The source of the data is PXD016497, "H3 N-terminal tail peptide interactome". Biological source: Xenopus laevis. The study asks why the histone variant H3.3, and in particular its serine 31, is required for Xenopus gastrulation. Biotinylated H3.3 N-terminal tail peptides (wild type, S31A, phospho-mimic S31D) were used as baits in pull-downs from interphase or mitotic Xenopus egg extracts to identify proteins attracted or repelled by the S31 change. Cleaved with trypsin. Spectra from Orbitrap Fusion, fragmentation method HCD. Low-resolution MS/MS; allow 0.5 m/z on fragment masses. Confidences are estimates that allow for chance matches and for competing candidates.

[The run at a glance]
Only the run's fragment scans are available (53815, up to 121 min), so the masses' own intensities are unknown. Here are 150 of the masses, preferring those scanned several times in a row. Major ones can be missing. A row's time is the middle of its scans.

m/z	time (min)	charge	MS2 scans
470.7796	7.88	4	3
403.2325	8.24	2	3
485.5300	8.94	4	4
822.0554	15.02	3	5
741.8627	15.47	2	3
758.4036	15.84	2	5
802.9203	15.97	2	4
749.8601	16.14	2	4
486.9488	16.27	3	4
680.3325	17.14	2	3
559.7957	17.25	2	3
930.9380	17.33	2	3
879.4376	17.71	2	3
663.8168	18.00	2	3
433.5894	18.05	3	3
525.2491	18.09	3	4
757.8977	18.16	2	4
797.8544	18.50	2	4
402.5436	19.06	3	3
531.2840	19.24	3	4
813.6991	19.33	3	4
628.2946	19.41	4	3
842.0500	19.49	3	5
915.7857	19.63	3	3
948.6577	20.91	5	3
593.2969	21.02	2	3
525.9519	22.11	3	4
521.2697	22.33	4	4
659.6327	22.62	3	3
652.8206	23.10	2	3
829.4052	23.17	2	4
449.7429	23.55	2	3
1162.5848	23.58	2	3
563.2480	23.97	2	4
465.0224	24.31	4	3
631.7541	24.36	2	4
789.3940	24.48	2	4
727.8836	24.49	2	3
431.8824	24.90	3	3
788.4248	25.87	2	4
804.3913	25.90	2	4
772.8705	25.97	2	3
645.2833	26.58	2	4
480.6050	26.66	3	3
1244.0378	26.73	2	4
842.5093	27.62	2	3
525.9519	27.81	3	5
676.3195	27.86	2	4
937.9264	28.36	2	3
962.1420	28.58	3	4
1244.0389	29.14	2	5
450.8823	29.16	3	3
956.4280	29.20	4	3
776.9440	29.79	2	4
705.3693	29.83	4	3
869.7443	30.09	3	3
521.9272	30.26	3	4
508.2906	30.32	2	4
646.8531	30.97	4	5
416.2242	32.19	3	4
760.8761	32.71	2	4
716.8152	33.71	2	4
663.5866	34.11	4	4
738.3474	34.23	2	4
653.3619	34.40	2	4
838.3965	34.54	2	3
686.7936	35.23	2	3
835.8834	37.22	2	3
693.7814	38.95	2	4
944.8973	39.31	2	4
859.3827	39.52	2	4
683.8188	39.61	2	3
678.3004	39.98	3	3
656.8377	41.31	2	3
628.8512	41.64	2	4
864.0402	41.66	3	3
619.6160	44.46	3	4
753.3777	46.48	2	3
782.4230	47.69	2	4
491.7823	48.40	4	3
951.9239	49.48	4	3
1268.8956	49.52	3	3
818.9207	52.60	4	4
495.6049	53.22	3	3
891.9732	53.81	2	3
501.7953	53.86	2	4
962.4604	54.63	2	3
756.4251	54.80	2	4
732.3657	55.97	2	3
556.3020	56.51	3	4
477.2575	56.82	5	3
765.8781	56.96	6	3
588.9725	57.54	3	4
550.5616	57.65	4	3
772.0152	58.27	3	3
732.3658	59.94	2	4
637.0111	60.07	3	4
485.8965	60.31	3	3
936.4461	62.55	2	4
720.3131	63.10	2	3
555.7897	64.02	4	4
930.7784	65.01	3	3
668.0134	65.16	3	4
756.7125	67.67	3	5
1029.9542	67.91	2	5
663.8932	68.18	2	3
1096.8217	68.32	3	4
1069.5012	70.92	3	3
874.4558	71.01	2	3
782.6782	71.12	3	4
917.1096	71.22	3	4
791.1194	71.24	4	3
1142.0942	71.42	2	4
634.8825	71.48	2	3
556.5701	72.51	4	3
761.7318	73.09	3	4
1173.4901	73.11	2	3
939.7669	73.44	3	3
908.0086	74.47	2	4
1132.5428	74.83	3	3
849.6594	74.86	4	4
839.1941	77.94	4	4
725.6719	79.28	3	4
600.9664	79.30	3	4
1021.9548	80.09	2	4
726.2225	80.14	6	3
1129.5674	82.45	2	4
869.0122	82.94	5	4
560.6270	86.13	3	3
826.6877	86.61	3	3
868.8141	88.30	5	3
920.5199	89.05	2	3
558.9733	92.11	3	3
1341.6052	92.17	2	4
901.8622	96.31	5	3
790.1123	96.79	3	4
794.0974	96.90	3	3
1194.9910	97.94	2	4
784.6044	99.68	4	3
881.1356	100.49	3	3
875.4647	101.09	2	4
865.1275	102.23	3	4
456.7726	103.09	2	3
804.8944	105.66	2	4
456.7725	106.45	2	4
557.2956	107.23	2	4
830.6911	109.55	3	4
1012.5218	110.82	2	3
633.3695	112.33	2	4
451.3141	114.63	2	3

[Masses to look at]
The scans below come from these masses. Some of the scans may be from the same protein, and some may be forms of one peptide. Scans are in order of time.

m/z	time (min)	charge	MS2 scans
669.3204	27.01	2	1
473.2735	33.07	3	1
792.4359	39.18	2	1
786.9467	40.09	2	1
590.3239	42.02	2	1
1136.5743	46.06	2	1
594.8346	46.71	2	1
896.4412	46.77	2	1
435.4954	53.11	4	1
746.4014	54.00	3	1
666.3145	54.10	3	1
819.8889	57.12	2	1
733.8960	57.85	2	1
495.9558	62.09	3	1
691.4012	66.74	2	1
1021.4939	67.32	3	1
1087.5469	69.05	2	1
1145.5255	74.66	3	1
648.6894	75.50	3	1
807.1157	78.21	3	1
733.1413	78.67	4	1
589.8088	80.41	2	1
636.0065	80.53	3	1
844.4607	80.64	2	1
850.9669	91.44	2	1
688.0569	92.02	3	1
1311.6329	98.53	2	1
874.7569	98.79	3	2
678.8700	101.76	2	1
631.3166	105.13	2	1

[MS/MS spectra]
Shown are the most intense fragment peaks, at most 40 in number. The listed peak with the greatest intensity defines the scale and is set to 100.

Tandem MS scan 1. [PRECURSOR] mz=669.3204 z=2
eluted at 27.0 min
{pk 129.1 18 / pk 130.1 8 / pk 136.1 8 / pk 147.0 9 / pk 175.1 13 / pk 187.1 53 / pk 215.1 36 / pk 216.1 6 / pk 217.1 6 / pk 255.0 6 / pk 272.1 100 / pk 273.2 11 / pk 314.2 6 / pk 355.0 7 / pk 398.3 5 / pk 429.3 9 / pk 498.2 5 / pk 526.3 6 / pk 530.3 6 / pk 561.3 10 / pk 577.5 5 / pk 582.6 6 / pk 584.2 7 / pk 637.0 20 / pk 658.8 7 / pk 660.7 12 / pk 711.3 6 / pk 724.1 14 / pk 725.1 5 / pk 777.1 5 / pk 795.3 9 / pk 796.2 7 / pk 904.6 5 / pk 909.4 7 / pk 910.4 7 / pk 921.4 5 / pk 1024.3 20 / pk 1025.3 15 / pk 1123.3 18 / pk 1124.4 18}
What each peak is: {"y1": 175.1, "y2": 272.1, "y5": 561.3, "y6": 724.1, "y7": 795.3, "y7^2+": 398.3, "y8": 909.4, "y9": 1024.3, "y10": 1123.3, "b2": 215.1, "b3": 314.2, "b4": 429.3, "y2-NH3": 255.0, "b5-NH3": 526.3, "a2": 187.1, "imm(Y)": 136.1, "y6 iso1": 725.1, "y9 iso1": 1025.3}
Best candidate: TLVDNAYSSDPR (99%)

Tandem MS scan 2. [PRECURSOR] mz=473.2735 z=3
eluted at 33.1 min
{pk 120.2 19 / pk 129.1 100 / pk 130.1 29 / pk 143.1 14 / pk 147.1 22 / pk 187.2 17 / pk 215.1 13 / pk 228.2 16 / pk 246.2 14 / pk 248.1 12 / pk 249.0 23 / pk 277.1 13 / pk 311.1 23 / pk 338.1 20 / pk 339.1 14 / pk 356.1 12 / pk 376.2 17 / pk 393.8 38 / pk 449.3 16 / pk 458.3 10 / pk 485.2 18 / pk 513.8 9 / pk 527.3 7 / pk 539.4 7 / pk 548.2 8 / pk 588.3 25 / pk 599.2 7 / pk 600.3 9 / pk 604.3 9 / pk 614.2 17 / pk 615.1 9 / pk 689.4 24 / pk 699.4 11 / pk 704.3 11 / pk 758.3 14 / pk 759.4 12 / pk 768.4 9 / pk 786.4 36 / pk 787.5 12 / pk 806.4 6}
What each peak is: {"y1": 147.1, "y2": 248.1, "y3": 376.2, "y5": 588.3, "y6": 689.4, "y7": 786.4, "y7^2+": 393.8, "y8^2+": 458.3, "y1-H2O": 129.1, "y7-H2O": 768.4, "y8-H2O^2+": 449.3, "b4-H2O": 338.1, "b5-H2O": 485.2, "b6-H2O": 614.2, "b4 or b7-H2O^2+": 356.1, "y7 iso1": 787.5}
Best candidate: QAGVFEPTLVKTK (99%)

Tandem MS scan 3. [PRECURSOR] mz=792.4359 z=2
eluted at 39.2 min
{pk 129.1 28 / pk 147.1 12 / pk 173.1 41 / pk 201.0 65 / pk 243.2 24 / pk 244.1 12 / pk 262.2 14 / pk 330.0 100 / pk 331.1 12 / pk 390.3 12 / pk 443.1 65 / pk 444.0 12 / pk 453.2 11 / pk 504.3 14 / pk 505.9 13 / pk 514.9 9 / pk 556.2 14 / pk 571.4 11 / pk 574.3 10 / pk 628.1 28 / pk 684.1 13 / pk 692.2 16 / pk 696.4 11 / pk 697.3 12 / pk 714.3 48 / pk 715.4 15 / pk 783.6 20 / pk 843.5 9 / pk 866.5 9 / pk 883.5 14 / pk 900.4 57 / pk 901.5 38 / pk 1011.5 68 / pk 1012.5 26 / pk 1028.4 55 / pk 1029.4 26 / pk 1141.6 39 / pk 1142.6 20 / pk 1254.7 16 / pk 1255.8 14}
What each peak is: {"y1": 147.1, "y2": 262.2, "y3": 390.3, "y4": 504.3, "y6": 714.3, "y7": 843.5, "y8": 900.4, "y9": 1028.4, "y9^2+": 514.9, "y10": 1141.6, "y10^2+": 571.4, "y11": 1254.7, "y11^2+": 628.1, "y12^2+": 692.2, "b2": 201.0, "b3": 330.0, "b4": 443.1, "b5": 556.2, "y1-H2O": 129.1, "y6-NH3": 697.3, "y9-NH3": 1011.5, "y9-H2O^2+": 505.9, "a2": 173.1, "parent-H2O^2+": 783.6, "b4 iso1": 444.0, "y6 iso1": 715.4, "y8 iso1": 901.5, "y9-NH3 iso1": 1012.5, "y9 iso1": 1029.4, "y10 iso1": 1142.6, "y11 iso1": 1255.8}
Best candidate: SLELIQGEPLNKDK (99%)

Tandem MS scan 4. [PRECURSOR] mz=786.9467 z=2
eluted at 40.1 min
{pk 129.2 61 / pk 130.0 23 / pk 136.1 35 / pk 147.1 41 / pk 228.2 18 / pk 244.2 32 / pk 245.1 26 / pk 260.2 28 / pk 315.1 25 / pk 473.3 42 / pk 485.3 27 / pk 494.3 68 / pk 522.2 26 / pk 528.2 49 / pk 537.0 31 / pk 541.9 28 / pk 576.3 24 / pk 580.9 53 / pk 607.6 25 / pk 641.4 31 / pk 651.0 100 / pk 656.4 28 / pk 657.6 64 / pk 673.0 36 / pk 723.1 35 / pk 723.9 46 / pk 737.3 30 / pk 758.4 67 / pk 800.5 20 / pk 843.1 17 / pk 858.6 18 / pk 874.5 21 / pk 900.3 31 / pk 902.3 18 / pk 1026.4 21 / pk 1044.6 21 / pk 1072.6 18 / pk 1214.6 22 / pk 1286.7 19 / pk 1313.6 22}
What each peak is: {"y1": 147.1, "y2": 260.2, "y4": 473.3, "y10^2+": 580.9, "y13^2+": 758.4, "b5": 576.3, "b9^2+": 494.3, "b11": 1214.6, "b11^2+": 607.6, "b12": 1313.6, "b6-NH3 or y6-NH3": 656.4, "b6 or y6": 673.0, "y8 or b8": 900.3, "imm(Y)": 136.1}
Best candidate: GQARYPINSINVLK (99%)

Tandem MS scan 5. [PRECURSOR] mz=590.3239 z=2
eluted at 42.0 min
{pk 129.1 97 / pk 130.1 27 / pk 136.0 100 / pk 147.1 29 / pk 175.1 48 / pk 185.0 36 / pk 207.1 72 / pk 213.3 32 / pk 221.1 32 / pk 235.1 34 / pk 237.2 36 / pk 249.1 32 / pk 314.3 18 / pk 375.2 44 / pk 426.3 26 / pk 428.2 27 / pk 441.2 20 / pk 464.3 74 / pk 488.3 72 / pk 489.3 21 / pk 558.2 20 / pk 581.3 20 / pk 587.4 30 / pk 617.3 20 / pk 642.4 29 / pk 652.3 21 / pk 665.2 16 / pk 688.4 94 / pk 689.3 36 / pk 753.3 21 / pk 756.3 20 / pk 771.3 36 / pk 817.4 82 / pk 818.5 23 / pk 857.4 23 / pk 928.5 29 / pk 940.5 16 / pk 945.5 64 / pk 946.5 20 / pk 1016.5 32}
What each peak is: {"y1": 175.1, "y3": 375.2, "y4": 488.3, "y5": 587.4, "y6": 688.4, "y7": 817.4, "y8": 945.5, "y9": 1016.5, "b2": 235.1, "y8-NH3": 928.5, "a2": 207.1, "parent-H2O^2+": 581.3, "y4 iso1": 489.3, "y6 iso1": 689.3, "y7 iso1": 818.5, "y8 iso1": 946.5}
Best candidate: YAQETVLSLR (99%)

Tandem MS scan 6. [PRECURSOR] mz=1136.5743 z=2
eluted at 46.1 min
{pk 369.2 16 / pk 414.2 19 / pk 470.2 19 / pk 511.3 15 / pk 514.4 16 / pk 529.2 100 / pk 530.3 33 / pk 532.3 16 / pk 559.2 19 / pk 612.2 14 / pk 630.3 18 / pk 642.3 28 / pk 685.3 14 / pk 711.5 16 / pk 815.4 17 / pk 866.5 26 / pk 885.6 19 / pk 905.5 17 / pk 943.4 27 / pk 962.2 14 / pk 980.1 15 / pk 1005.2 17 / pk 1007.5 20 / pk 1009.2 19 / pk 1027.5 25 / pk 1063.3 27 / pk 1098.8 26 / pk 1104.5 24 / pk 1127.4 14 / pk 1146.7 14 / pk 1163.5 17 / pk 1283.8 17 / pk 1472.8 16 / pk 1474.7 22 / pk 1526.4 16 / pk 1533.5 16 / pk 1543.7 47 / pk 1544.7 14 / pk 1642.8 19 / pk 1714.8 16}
What each peak is: {"y4": 529.2, "y5": 642.3, "y8": 943.4, "y13": 1472.8, "y14": 1543.7, "y15": 1642.8, "b6": 559.2, "b7": 630.3, "y3-H2O": 414.2, "y4-H2O": 511.3, "b4-H2O": 369.2, "b5-H2O": 470.2, "b7-H2O": 612.2, "parent-H2O^2+": 1127.4, "y4 iso1": 530.3, "y14 iso1": 1544.7}
Best candidate: TPTSTAAVANSTQVETALPQER (90%)

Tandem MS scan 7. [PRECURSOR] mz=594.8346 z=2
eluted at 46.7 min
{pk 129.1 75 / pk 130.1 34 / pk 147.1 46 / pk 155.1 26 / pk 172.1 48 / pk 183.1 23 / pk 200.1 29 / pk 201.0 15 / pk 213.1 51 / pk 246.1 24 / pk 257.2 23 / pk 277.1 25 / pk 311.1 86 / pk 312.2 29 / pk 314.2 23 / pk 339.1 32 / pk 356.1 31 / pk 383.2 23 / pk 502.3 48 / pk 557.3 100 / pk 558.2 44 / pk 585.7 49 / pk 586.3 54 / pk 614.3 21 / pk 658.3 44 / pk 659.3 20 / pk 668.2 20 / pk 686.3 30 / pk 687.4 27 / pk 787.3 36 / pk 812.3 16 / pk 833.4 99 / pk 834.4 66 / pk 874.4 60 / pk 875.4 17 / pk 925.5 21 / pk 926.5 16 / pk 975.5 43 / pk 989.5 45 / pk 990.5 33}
What each peak is: {"y1": 147.1, "y2": 246.1, "y5": 557.3, "y6": 686.3, "y7": 833.4, "y9": 989.5, "b2": 200.1, "b3": 257.2, "b4": 356.1, "y1-H2O": 129.1, "b2-NH3": 183.1, "b4-NH3": 339.1, "b6-H2O": 614.3, "b8-H2O": 812.3, "b9-H2O": 925.5, "a2": 172.1, "parent-H2O^2+": 585.7, "y5 iso1": 558.2, "y7 iso1": 834.4, "y9 iso1": 990.5}
Best candidate: QAGVFEPTLVK (99%)

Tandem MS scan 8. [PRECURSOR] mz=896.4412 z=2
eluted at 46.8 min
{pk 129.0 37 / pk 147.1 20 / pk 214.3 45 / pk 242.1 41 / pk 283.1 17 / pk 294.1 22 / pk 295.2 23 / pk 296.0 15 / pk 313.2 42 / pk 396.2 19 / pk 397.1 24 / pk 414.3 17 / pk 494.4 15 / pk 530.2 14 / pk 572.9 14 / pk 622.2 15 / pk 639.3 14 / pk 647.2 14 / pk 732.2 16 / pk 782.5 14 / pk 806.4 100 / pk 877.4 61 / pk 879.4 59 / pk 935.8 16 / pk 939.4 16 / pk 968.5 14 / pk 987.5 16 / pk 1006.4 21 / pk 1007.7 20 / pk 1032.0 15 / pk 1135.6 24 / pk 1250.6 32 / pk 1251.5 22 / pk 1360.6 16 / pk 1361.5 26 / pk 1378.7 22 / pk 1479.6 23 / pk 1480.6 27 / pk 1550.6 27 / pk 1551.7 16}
What each peak is: {"y1": 147.1, "y2": 294.1, "y4": 494.4, "y5": 622.2, "y7": 806.4, "y8": 877.4, "y9": 1006.4, "y10": 1135.6, "y11": 1250.6, "y12": 1378.7, "y13": 1479.6, "y14": 1550.6, "b2": 242.1, "b3": 313.2, "b4": 414.3, "y1-H2O": 129.0, "y12-H2O": 1360.6, "y12-NH3": 1361.5, "b3-H2O": 295.2, "b4-H2O": 396.2, "b4-NH3": 397.1, "b6-H2O": 639.3, "b9-H2O": 968.5, "b14-H2O": 1480.6, "a2": 214.3, "y11 iso1": 1251.5, "y14 iso1": 1551.7}
Best candidate: QLATQDEEAPSQSLFK (99%)

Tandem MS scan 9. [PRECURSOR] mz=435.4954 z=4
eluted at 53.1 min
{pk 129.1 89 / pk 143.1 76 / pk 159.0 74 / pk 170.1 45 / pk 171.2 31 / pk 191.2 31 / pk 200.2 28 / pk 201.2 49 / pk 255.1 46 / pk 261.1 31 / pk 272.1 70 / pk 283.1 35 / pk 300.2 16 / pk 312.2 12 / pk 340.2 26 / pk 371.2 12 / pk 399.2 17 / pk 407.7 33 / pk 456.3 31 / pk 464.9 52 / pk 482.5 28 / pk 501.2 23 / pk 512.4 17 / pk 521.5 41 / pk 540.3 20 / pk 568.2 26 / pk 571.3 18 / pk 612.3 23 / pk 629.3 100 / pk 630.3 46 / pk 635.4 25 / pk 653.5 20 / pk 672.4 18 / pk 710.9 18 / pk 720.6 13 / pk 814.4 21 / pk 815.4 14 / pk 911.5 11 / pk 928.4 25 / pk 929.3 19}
What each peak is: {"y2": 261.1, "y5": 629.3, "y7": 814.4, "y7^2+": 407.7, "y8": 928.4, "y8^2+": 464.9, "y9^2+": 521.5, "y11^2+": 635.4, "y13^2+": 720.6, "b2": 300.2, "y1-H2O": 129.1, "y5-NH3": 612.3, "a2": 272.1, "y9-H2O^2+ or y14-H2O^3+": 512.4, "imm(W)": 159.0, "y5 iso1": 630.3, "y7 iso1": 815.4, "y8 iso1": 929.3}
Best candidate: WIGLDLLNGKPRDNK (99%)

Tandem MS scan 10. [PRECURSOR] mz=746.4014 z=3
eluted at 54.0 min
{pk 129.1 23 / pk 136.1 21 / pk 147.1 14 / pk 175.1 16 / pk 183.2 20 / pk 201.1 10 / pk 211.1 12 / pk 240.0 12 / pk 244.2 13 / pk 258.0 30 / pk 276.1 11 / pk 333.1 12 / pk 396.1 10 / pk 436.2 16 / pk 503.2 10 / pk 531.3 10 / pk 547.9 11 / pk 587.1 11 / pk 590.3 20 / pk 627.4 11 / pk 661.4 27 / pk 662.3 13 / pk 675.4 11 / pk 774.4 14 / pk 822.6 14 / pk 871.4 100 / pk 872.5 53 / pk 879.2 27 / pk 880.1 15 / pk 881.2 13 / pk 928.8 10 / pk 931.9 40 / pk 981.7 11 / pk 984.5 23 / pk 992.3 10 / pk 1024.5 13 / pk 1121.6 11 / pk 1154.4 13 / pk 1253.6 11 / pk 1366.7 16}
What each peak is: {"y4": 503.2, "y5": 590.3, "y6": 661.4, "y7": 774.4, "y8": 871.4, "y8^2+": 436.2, "y9": 984.5, "y17^2+": 931.9, "y18^2+": 981.7, "b3": 276.1, "b11": 1154.4, "b12": 1253.6, "b12^2+": 627.4, "b13": 1366.7, "b3-H2O": 258.0, "a2": 147.1, "y1 or b2": 175.1, "y6 iso1": 662.3, "y8 iso1": 872.5}
Best candidate: SSTVGLQETHNVLPLASSQIR (99%)

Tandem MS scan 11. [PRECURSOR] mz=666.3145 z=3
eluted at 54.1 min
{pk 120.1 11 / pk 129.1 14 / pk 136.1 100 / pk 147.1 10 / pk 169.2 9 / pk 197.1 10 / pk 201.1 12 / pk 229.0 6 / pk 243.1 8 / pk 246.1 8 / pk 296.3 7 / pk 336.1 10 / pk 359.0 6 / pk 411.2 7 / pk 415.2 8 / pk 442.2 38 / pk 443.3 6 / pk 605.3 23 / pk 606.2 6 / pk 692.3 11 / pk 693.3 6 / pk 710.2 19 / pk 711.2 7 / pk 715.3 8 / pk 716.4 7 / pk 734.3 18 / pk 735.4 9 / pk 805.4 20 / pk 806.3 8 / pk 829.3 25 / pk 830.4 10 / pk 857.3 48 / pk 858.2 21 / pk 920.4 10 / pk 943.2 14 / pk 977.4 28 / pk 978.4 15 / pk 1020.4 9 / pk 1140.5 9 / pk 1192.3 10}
What each peak is: {"y1": 147.1, "y2": 246.1, "y4": 442.2, "y5": 605.3, "y6": 734.3, "y7": 805.4, "y8": 920.4, "y9": 977.4, "y10": 1140.5, "b3": 359.0, "b6": 710.2, "b7": 857.3, "b8": 1020.4, "b10": 1192.3, "y1-H2O": 129.1, "y2-NH3": 229.0, "b6-H2O": 692.3, "a7": 829.3, "imm(F)": 120.1, "imm(Y)": 136.1, "y4 iso1": 443.3, "y5 iso1": 606.2, "b6-H2O iso1": 693.3, "b6 iso1": 711.2, "y6 iso1": 735.4, "y7 iso1": 806.3, "b7 iso1": 858.2, "y9 iso1": 978.4}
Best candidate: DSRYSTFYGDAEYPVVK (99%)

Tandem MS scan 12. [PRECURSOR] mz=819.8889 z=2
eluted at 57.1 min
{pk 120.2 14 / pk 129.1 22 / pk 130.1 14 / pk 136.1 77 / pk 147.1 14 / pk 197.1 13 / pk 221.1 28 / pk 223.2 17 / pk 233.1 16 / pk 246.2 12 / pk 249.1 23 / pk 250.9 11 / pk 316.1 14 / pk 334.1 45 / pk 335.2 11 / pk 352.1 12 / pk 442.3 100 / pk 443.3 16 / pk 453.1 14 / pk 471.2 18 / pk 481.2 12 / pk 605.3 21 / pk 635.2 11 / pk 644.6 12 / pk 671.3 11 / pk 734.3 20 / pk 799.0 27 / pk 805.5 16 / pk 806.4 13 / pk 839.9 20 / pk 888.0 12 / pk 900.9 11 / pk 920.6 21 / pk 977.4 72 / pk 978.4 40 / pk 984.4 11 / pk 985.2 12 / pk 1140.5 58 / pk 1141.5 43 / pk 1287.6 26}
Against scan 11, this peptide measures about 358.16 Da lighter. Recurring here: scan 11's y2, y4, y5, y6, y7, y8, y9 and y10. Shifted by that mass: scan 11's b6 to 352.1 (b3 here).
What each peak is: {"y1": 147.1, "y2": 246.2, "y4": 442.3, "y5": 605.3, "y6": 734.3, "y7": 805.5, "y8": 920.6, "y9": 977.4, "y10": 1140.5, "y11": 1287.6, "y11^2+": 644.6, "b2": 250.9, "b3": 352.1, "y1-H2O": 129.1, "b2-H2O": 233.1, "b3-H2O": 334.1, "b4-H2O": 481.2, "a2": 223.2, "a4": 471.2, "imm(F)": 120.2, "y4 iso1": 443.3, "y9 iso1": 978.4, "y10 iso1": 1141.5}
Best candidate: YSTFYGDAEYPVVK (99%)

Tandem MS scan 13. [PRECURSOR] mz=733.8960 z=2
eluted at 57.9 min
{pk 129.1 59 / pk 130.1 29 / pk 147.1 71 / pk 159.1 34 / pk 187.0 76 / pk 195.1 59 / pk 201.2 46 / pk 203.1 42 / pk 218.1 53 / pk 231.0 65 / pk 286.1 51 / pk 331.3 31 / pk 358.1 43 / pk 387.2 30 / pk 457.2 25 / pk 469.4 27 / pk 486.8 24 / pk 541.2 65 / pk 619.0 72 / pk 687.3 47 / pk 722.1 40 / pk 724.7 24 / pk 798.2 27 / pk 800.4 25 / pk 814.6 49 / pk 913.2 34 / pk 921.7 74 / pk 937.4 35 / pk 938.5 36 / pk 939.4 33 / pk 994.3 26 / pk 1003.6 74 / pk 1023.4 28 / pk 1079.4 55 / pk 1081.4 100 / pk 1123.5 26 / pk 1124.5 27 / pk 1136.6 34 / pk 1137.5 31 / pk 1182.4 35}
What each peak is: {"y1": 147.1, "y2": 218.1, "y3": 331.3, "y6": 687.3, "y7": 800.4, "y8": 937.4, "y8^2+": 469.4, "y10": 1123.5, "y11^2+": 619.0, "b2": 231.0, "b9": 1023.4, "b10": 1136.6, "y1-H2O": 129.1, "a2": 203.1, "parent-H2O^2+": 724.7}
Best candidate: TELDAHLENLLAK (99%)

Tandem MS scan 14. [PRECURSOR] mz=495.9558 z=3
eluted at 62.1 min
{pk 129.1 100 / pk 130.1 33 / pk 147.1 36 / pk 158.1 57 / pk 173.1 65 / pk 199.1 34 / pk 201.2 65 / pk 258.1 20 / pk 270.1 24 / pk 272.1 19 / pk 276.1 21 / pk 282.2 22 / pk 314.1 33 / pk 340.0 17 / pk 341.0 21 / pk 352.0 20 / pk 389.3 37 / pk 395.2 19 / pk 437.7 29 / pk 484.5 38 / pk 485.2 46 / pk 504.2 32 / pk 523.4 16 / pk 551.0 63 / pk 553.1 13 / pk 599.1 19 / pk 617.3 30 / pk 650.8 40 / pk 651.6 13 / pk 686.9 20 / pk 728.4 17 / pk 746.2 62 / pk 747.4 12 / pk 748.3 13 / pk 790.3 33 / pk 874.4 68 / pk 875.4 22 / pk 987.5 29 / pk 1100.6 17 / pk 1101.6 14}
What each peak is: {"y1": 147.1, "y2": 276.1, "y3": 389.3, "y4": 504.2, "y5": 617.3, "y6": 746.2, "y7": 874.4, "y7^2+": 437.7, "y8": 987.5, "y9": 1100.6, "y9^2+": 551.0, "y11^2+": 650.8, "y12^2+": 686.9, "y1-H2O": 129.1, "y2-H2O": 258.1, "a2": 158.1, "y6 iso1": 747.4, "y7 iso1": 875.4, "y9 iso1": 1101.6}
Best candidate: NASILLKELDLEK (99%)

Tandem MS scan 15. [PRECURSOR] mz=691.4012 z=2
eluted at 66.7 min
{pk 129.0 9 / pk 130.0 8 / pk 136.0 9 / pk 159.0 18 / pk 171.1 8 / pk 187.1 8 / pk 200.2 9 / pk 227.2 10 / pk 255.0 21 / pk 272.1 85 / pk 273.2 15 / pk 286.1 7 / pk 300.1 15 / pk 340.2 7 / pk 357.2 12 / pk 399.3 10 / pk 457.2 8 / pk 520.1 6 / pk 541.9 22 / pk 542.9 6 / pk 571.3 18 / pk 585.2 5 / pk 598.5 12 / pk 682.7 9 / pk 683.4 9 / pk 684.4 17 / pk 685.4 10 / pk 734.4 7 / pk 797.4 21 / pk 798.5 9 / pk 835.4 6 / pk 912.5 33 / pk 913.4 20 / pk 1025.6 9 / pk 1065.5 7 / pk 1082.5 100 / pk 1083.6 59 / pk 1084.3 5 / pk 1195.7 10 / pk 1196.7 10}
Compared with scan 9, the neutral mass is about 357.16 Da lighter. Recurring here: that scan's b2. Moved by the same mass, divided by the ion's charge: that scan's y7 to 457.2 (y4 here), y8 to 571.3 (y5 here), y13^2+ to 541.9 (y10^2+ here).
What each peak is: {"y4": 457.2, "y5": 571.3, "y6": 684.4, "y7": 797.4, "y7^2+": 399.3, "y8": 912.5, "y9": 1025.6, "y10": 1082.5, "y10^2+": 541.9, "y11": 1195.7, "y11^2+": 598.5, "b2": 300.1, "b3": 357.2, "b5": 585.2, "y2-NH3": 255.0, "y10-NH3": 1065.5, "b3-NH3": 340.2, "y2 or a2": 272.1, "y6 iso1": 685.4, "y7 iso1": 798.5, "y8 iso1": 913.4, "y10 iso1": 1083.6}
Best candidate: WIGLDLLNGKPR (99%)

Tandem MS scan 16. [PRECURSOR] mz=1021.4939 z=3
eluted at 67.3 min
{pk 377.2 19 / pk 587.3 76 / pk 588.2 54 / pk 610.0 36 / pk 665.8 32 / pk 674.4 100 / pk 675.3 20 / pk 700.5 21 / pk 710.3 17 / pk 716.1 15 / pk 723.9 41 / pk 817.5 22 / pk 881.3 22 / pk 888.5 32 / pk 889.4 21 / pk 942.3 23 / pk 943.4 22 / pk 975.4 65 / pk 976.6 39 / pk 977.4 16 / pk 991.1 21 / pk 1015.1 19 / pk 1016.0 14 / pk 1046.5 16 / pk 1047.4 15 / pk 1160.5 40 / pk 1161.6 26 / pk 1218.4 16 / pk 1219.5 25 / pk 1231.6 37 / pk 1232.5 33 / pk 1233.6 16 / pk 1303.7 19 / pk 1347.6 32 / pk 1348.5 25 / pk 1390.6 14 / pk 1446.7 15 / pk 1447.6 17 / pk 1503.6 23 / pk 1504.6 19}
What each peak is: {"y3": 377.2, "y5": 587.3, "y7": 817.5, "y8": 888.5, "y9": 975.4, "y10": 1046.5, "y11": 1160.5, "y12": 1231.6, "y15": 1503.6, "b10": 942.3, "b12": 1218.4, "b12^2+": 610.0, "b13": 1347.6, "b13^2+": 674.4, "b14": 1446.7, "b14^2+": 723.9, "b17^2+": 881.3, "y8 iso1": 889.4, "y9 iso1": 976.6, "y11 iso1": 1161.6, "y12 iso1": 1232.5, "b13 iso1": 1348.5, "y15 iso1": 1504.6}
Best candidate: VGGNRQSAGDFEEVLNSAANASATEPLTEK (99%)

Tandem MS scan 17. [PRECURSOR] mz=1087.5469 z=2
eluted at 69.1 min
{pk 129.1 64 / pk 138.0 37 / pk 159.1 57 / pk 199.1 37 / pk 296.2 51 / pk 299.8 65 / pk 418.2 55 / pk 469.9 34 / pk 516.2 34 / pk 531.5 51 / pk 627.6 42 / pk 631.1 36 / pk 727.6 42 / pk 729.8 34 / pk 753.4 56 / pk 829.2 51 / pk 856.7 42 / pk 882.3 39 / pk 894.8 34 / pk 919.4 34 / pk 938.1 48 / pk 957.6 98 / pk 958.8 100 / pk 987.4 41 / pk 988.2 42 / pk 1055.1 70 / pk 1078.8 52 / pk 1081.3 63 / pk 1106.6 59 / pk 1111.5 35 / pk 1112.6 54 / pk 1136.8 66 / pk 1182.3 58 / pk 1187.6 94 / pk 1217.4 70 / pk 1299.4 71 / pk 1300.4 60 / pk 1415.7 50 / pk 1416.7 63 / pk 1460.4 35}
What each peak is: {"y4": 418.2, "y5": 531.5, "y9": 957.6, "y11": 1187.6, "y13": 1415.7, "y17^2+": 938.1, "b4": 516.2, "b5": 631.1, "b8": 987.4, "b10": 1217.4, "y1-H2O": 129.1, "parent-H2O^2+": 1078.8, "imm(W)": 159.1}
Best candidate: IWSEDKDITEPESILEAAK (99%)

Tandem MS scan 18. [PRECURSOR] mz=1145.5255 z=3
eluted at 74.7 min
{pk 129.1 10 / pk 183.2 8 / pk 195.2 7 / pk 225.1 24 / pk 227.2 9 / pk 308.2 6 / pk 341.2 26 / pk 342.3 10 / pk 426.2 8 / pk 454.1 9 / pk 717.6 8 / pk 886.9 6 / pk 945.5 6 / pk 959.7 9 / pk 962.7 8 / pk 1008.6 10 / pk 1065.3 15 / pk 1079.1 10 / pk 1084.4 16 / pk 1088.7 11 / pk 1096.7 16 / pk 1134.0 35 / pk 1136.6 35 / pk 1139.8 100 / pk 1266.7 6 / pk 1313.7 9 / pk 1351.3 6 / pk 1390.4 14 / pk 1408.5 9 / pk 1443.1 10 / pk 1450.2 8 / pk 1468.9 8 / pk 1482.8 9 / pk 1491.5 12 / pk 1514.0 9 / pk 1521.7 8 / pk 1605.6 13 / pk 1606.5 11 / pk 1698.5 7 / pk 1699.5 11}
What each peak is: no assignments
Best candidate: no peptide assigned

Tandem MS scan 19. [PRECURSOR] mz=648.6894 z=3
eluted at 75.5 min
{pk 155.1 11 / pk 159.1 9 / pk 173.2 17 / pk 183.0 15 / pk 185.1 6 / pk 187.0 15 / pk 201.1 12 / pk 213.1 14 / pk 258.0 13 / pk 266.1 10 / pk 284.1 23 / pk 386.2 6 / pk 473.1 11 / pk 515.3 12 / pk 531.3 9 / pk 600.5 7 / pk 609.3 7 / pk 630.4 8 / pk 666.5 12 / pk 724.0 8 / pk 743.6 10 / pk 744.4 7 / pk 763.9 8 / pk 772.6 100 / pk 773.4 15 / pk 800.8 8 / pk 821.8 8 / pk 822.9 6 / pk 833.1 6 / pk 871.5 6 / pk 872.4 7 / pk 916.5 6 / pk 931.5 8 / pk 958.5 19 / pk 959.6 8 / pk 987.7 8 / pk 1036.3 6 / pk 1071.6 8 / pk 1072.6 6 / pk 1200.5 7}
What each peak is: {"y4": 531.3, "y4^2+": 266.1, "y5": 630.4, "y6": 743.6, "y7": 871.5, "y8": 958.5, "y9": 1071.6, "y11^2+": 666.5, "y12^2+": 724.0, "y13^2+": 772.6, "y13^3+": 515.3, "y14^2+": 821.8, "y15^2+": 872.4, "y16^2+": 916.5, "b2": 201.1, "b7": 744.4, "b2-H2O": 183.0, "b3-H2O": 284.1, "b15-H2O^2+": 833.1, "a2": 173.2, "y8 iso1": 959.6, "y9 iso1": 1072.6}
Best candidate: LSTVPDMELSQLVLRDK (99%)

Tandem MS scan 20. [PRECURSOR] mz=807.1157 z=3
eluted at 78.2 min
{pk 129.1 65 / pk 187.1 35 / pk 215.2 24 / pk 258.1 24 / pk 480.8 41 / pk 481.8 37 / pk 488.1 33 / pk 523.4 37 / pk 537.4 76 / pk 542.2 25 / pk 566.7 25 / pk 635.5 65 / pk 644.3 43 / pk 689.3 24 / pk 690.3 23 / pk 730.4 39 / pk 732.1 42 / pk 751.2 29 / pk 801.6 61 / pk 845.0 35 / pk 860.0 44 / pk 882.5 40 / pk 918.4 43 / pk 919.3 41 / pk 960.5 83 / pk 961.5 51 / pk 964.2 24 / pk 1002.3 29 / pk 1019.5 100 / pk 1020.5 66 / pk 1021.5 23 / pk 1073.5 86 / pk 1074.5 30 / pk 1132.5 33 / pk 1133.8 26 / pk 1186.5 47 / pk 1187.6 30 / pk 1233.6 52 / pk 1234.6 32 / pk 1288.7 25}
What each peak is: {"y4": 488.1, "y8": 918.4, "y9": 1019.5, "y10": 1132.5, "y10^2+": 566.7, "y11": 1233.6, "b5": 542.2, "b6": 689.3, "b9": 960.5, "b9^2+": 480.8, "b10": 1073.5, "b10^2+": 537.4, "b11": 1186.5, "b12^2+": 644.3, "b14^2+": 751.2, "y1-H2O": 129.1, "b12-H2O^2+": 635.5, "y6 or y13^2+": 730.4, "b19^2+ or y9-NH3": 1002.3, "b9 iso1": 961.5, "y9 iso1": 1020.5, "b10 iso1": 1074.5, "b11 iso1": 1187.6, "y11 iso1": 1234.6}
Best candidate: NSRIAFGVDLLTLTSTEIANRK (99%)

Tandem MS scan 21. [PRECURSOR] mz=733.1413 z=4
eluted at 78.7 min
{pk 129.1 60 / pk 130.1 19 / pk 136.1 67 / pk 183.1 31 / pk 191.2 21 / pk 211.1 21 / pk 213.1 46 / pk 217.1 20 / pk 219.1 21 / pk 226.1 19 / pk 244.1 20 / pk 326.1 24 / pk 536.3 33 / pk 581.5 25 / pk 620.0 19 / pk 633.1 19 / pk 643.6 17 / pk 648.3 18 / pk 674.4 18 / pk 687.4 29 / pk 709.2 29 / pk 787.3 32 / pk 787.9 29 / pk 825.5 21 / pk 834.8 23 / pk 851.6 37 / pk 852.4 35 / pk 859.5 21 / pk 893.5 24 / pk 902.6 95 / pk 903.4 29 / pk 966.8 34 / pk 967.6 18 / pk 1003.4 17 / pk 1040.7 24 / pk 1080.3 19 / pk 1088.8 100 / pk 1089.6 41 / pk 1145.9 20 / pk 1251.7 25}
What each peak is: {"y11^2+": 687.4, "y13^2+": 787.3, "y15^2+": 902.6, "y16^2+": 966.8, "y18^2+": 1088.8, "y21^3+": 834.8, "b2": 219.1, "b8": 851.6, "y15-H2O^2+": 893.5, "a2": 191.2}
Best candidate: AFPLPDIPFQTELSSQQVTLKERER (90%)

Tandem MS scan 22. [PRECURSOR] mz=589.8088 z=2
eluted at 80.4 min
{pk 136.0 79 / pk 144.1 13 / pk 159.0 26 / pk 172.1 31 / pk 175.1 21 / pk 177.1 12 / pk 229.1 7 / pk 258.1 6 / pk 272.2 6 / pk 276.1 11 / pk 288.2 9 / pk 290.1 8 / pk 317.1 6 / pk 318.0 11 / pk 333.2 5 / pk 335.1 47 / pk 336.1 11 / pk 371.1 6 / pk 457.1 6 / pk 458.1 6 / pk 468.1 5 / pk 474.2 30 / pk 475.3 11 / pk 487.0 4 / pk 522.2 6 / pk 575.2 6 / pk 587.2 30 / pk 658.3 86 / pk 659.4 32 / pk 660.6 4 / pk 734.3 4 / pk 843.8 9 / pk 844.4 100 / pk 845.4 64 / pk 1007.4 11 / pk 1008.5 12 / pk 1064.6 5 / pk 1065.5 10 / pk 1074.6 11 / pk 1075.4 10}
What each peak is: {"y1": 175.1, "y2": 288.2, "y3": 474.2, "y4": 587.2, "y5": 658.3, "y6": 844.4, "y7": 1007.4, "y8": 1064.6, "b2": 172.1, "b3": 335.1, "y3-NH3": 457.1, "b3-H2O": 317.1, "b3-NH3": 318.0, "b5-NH3": 575.2, "a2": 144.1, "imm(Y)": 136.0, "imm(W)": 159.0, "y3 iso1": 475.3, "y5 iso1": 659.4, "y6 iso1": 845.4}
Best candidate: NGYWAIWLR (99%)

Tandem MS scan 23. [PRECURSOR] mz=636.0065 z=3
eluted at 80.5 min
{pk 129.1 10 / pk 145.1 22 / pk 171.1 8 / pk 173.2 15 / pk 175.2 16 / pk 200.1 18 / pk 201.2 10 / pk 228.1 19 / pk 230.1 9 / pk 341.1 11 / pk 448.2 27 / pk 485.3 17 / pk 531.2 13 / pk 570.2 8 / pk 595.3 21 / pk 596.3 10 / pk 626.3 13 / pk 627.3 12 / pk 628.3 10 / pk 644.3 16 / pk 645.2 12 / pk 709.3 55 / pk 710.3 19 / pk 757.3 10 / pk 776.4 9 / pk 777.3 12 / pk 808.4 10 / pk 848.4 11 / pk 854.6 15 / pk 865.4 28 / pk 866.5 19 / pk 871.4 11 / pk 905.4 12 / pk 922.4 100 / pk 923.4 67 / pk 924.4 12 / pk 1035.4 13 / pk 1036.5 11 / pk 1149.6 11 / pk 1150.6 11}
What each peak is: {"y1": 175.2, "y4": 448.2, "y5": 595.3, "y6": 709.3, "y7": 808.4, "y8": 865.4, "y9": 922.4, "y10": 1035.4, "y11": 1149.6, "b2": 173.2, "b5": 531.2, "b6": 644.3, "b7": 757.3, "b8": 871.4, "y8-NH3": 848.4, "y9-NH3": 905.4, "b6-H2O": 626.3, "a2": 145.1, "y5 iso1": 596.3, "y6 iso1": 710.3, "y9 iso1": 923.4}
Best candidate: TAETQLLNIGGVNFSSVR (99%)

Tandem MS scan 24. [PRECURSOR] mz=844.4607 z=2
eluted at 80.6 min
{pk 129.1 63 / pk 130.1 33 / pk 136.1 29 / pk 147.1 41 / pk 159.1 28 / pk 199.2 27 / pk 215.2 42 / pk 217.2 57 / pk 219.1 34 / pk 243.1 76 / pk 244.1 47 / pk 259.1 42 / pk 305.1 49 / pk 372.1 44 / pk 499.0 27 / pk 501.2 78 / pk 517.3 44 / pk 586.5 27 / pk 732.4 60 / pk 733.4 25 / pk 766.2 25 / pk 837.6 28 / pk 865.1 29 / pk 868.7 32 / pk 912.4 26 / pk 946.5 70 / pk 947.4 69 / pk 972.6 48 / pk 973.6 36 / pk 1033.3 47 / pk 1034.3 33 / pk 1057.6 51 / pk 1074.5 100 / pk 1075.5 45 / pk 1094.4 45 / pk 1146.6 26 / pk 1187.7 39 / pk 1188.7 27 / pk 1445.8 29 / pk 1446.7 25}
What each peak is: {"y1": 147.1, "y3": 305.1, "y5": 517.3, "y7": 732.4, "y9": 946.5, "y10": 1074.5, "y11": 1187.7, "y13": 1445.8, "b2": 243.1, "b3": 372.1, "b4": 501.2, "y1-H2O": 129.1, "a2": 215.2, "y7 iso1": 733.4, "y10 iso1": 1075.5, "y11 iso1": 1188.7, "y13 iso1": 1446.7}
Best candidate: IEEEIQTLSQVLSAK (99%)

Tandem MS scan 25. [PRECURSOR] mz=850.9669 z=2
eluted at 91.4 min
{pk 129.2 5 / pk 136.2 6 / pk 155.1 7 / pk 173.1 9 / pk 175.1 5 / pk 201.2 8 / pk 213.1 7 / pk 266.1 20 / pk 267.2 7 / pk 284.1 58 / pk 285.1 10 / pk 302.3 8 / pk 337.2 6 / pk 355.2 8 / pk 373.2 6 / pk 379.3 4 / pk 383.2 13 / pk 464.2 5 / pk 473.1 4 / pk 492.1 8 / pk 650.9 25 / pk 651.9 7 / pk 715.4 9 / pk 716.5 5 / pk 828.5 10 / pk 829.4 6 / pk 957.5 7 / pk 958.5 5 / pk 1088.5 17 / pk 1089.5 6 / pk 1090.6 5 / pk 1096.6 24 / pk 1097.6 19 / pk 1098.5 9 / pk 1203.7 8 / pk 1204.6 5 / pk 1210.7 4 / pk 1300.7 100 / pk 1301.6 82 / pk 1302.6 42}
Relative to scan 19, this peptide measures about 243.13 Da lighter. Recurring here: scan 19's b2. Moved by the same mass, divided by the ion's charge: that scan's y8 to 715.4 (y6 here), y9 to 828.5 (y7 here), y13^2+ to 650.9 (y11^2+ here).
What each peak is: {"y1": 175.1, "y6": 715.4, "y7": 828.5, "y8": 957.5, "y9": 1088.5, "y10": 1203.7, "y11": 1300.7, "y11^2+": 650.9, "b2": 201.2, "b3": 302.3, "b3-H2O": 284.1, "b4-H2O": 383.2, "a2": 173.1, "a4": 373.2, "y6 iso1": 716.5, "y7 iso1": 829.4, "y9 iso1": 1089.5, "y10 iso1": 1204.6, "y11 iso1": 1301.6}
Best candidate: LSTVPDMELSQLVLR (99%)

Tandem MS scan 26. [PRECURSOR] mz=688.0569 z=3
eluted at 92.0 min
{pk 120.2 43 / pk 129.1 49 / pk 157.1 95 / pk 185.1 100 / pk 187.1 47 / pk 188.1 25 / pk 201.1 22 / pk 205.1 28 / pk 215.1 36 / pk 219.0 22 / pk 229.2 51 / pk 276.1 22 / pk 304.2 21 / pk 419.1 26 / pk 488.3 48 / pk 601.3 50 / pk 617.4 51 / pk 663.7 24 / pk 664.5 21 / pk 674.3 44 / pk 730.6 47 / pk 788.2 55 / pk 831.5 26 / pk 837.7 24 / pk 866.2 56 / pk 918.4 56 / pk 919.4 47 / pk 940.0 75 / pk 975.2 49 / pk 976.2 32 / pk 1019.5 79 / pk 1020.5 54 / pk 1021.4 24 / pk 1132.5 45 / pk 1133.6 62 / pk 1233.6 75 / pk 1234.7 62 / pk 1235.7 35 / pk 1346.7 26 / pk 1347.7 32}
Against scan 20, this peptide measures about 357.18 Da lighter. Recurring here: scan 20's y8, y9, y10 and y11. Shifted by that mass: scan 20's b5 to 185.1 (b2 here).
What each peak is: {"y5": 601.3, "y7": 831.5, "y8": 918.4, "y9": 1019.5, "y10": 1132.5, "y11": 1233.6, "y11^2+": 617.4, "y12": 1346.7, "y12^2+": 674.3, "y15^2+": 837.7, "y16^2+": 866.2, "y17^2+": 940.0, "y18^2+": 975.2, "b2": 185.1, "y1-H2O": 129.1, "a2": 157.1, "a3": 304.2, "y4 or b5": 488.3, "y13^2+ or y6": 730.6, "y14^2+ or b15^2+": 788.2, "imm(F)": 120.2, "y9 iso1": 1020.5, "y11 iso1": 1234.7}
Best candidate: IAFGVDLLTLTSTEIANRK (99%)

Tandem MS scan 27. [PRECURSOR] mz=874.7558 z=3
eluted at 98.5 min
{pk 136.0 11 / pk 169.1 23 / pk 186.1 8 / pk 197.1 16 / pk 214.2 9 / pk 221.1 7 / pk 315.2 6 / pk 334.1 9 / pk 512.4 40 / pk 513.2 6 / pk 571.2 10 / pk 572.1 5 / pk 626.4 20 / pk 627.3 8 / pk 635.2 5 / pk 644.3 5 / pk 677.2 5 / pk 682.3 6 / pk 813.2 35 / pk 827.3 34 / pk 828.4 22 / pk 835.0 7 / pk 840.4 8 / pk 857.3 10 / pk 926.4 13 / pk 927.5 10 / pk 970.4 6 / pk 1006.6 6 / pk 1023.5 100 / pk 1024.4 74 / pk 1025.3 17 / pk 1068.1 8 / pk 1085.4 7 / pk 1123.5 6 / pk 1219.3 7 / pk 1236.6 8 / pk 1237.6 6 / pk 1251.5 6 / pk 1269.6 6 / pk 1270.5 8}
What each peak is: {"y5": 571.2, "y8": 827.3, "y9": 926.4, "y10": 1023.5, "y10^2+": 512.4, "y12": 1236.6, "b2": 221.1, "b3": 334.1, "b7": 857.3, "b8": 970.4, "b9": 1085.4, "b11^2+": 644.3, "y6-NH3": 682.3, "b6-NH3": 677.2, "b11-H2O": 1269.6, "b11-NH3": 1270.5, "imm(Y)": 136.0, "y8 iso1": 828.4, "y9 iso1": 927.5, "y10 iso1": 1024.4, "y12 iso1": 1237.6}
Best candidate: YGLMDNYLDTTVNVPVGAQGGYFK (90%)

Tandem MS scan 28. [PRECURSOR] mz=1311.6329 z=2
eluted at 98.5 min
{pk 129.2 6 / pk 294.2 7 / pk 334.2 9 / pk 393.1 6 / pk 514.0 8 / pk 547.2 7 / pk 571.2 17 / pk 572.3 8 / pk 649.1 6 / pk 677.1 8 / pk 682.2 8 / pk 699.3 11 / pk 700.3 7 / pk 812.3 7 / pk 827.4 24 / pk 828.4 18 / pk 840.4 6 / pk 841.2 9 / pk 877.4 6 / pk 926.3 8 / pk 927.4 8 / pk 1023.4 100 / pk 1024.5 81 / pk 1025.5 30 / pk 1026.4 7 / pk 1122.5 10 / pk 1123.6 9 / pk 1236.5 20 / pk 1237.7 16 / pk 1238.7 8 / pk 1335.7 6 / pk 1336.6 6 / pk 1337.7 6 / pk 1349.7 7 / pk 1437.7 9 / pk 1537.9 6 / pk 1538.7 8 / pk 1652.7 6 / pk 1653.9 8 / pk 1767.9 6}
Same neutral mass as scan 27, at another charge and at about the same time. Shared peaks include that scan's b3, y5, y8, y9, y10 and y12.
What each peak is: {"y2": 294.2, "y4": 514.0, "y5": 571.2, "y6": 699.3, "y8": 827.4, "y9": 926.3, "y10": 1023.4, "y11": 1122.5, "y12": 1236.5, "y13": 1335.7, "y15": 1537.9, "y16": 1652.7, "b3": 334.2, "y6-NH3": 682.2, "b6-NH3": 677.1, "b7-NH3": 840.4, "a16": 1767.9, "y5 iso1": 572.3, "y10 iso1": 1024.5, "y12 iso1": 1237.7, "y13 iso1": 1336.6}
Best candidate: YGLMDNYLDTTVNVPVGAQGGYFK (99%)

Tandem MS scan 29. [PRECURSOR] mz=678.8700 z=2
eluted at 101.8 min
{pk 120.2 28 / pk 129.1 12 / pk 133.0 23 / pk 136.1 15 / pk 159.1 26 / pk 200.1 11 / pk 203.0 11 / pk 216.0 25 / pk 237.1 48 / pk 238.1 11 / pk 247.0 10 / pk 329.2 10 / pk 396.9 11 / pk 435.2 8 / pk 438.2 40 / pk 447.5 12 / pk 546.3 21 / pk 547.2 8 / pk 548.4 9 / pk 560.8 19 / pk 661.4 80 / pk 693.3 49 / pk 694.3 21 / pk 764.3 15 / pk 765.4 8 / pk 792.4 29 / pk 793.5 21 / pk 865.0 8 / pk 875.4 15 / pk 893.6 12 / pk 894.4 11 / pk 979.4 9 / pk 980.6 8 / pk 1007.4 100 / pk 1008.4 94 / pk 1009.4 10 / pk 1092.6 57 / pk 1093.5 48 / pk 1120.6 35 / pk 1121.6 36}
What each peak is: {"y2": 237.1, "b4": 546.3, "b5": 693.3, "b6": 792.4, "b6^2+": 396.9, "b7": 893.6, "b8": 1007.4, "b9": 1120.6, "b9^2+": 560.8, "b7-H2O": 875.4, "a1": 129.1, "imm(F)": 120.2, "b5 iso1": 694.3}
Best candidate: RFLEFVTNIFA (90%)

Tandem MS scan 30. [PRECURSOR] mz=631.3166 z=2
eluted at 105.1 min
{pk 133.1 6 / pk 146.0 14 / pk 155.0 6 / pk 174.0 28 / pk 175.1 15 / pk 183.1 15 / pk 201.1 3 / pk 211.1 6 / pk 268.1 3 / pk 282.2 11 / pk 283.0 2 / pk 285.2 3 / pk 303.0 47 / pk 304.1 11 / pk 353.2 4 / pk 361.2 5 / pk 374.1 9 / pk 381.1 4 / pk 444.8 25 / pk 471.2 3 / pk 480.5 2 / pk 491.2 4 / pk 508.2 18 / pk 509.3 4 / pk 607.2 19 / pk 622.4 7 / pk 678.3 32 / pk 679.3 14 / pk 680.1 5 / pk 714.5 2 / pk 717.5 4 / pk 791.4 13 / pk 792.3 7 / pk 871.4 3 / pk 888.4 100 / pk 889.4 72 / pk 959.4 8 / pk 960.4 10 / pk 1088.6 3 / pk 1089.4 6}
What each peak is: {"y1": 175.1, "y2": 304.1, "y3": 361.2, "y4": 508.2, "y5": 607.2, "y6": 678.3, "y7": 791.4, "y8": 888.4, "y8^2+": 444.8, "y9": 959.4, "y10": 1088.6, "b1": 174.0, "b2": 303.0, "b3": 374.1, "y4-NH3": 491.2, "y8-NH3": 871.4, "a1": 146.0, "parent-H2O^2+": 622.4, "y4 iso1": 509.3, "y6 iso1": 679.3, "y7 iso1": 792.3, "y8 iso1": 889.4}
Best candidate: [Acetyl]-MEAPLAVFGER (99%)

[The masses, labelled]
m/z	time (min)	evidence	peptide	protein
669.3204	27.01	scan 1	TLVDNAYSSDPR	dnajc2.S
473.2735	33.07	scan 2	QAGVFEPTLVKTK	tcp1.S
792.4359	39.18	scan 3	SLELIQGEPLNKDK	Ankyrin repeat and KH domain-containing protein 1 isoform X1 (A0A1L8GXE6)
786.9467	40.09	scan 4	GQARYPINSINVLK	a variant or close relative of tcp1.S
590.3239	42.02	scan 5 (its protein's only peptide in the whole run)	YAQETVLSLR	ncaph2 (rests on one peptide)
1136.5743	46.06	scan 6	TPTSTAAVANSTQVETALPQER	aven.L
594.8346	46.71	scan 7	QAGVFEPTLVK	tcp1.S
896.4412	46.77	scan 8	QLATQDEEAPSQSLFK	cog1.S
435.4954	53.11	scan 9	WIGLDLLNGKPRDNK	tcp1.S
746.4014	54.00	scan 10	SSTVGLQETHNVLPLASSQIR	cog1.S
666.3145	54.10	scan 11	DSRYSTFYGDAEYPVVK	Egg envelope component ZPAX (B7ZQD3)
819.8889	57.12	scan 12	YSTFYGDAEYPVVK	Egg envelope component ZPAX (B7ZQD3)
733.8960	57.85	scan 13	TELDAHLENLLAK	sh3glb1.S
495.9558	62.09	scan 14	NASILLKELDLEK	Ankyrin repeat and KH domain-containing protein 1 isoform X1 (A0A1L8GXE6)
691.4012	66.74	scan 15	WIGLDLLNGKPR	tcp1.S
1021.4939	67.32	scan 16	VGGNRQSAGDFEEVLNSAANASATEPLTEK	Tumor protein D52 (A0A974HER5)
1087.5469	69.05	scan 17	IWSEDKDITEPESILEAAK	gstk1.L
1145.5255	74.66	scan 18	unassigned	-
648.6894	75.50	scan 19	LSTVPDMELSQLVLRDK	Egg envelope component ZPAX (B7ZQD3)
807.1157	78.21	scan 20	NSRIAFGVDLLTLTSTEIANRK	Egg envelope component ZPAX (B7ZQD3)
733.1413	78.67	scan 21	AFPLPDIPFQTELSSQQVTLKERER	Cytochrome c oxidase subunit 4 (A0A974H0J7)
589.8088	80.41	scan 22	NGYWAIWLR	Nuclear factor 7, brain (Q92021)
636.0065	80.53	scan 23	TAETQLLNIGGVNFSSVR	Egg envelope component ZPAX (B7ZQD3)
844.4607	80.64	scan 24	IEEEIQTLSQVLSAK	Tumor protein D52 (A0A974HER5)
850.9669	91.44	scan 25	LSTVPDMELSQLVLR	Egg envelope component ZPAX (B7ZQD3)
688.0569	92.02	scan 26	IAFGVDLLTLTSTEIANRK	Egg envelope component ZPAX (B7ZQD3)
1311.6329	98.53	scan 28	YGLMDNYLDTTVNVPVGAQGGYFK	Egg envelope component ZPAX (B7ZQD3)
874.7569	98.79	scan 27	YGLMDNYLDTTVNVPVGAQGGYFK	Egg envelope component ZPAX (B7ZQD3)
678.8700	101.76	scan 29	RFLEFVTNIFA	pip4k2c
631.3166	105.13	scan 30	[Acetyl]-MEAPLAVFGER	a variant or close relative of tcp1.S

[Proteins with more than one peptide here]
- Scans 2, 4, 7, 9, 15 and 30: 6 peptides of T-complex protein 1 subunit alpha (tcp1.S, Q6NTQ5) or of its close relatives.
- Scans 3 and 14: 2 peptides of Ankyrin repeat and KH domain-containing protein 1 isoform X1 (LOC108710905, A0A1L8GXE6). These scans cover residues 780-793 and 1392-1404 of its 2489 residues.
- Scans 8 and 10: 2 peptides of Conserved oligomeric Golgi complex subunit 1 (cog1.S, A0A1L8EM47). These scans cover residues 885-905 and 951-966 of its 975 residues.
- Scans 11, 12, 19, 20, 23, 25, 26, 27 and 28: 8 peptides of Egg envelope component ZPAX (LOC398158, B7ZQD3). These scans cover residues 225-242, 294-339, 622-638 and 732-748 of its 905 residues.
- Scans 16 and 24: 2 peptides of Tumor protein D52 (XELAEV_18033823mg, A0A974HER5). These scans cover residues 83-97 and 185-214 of its 219 residues.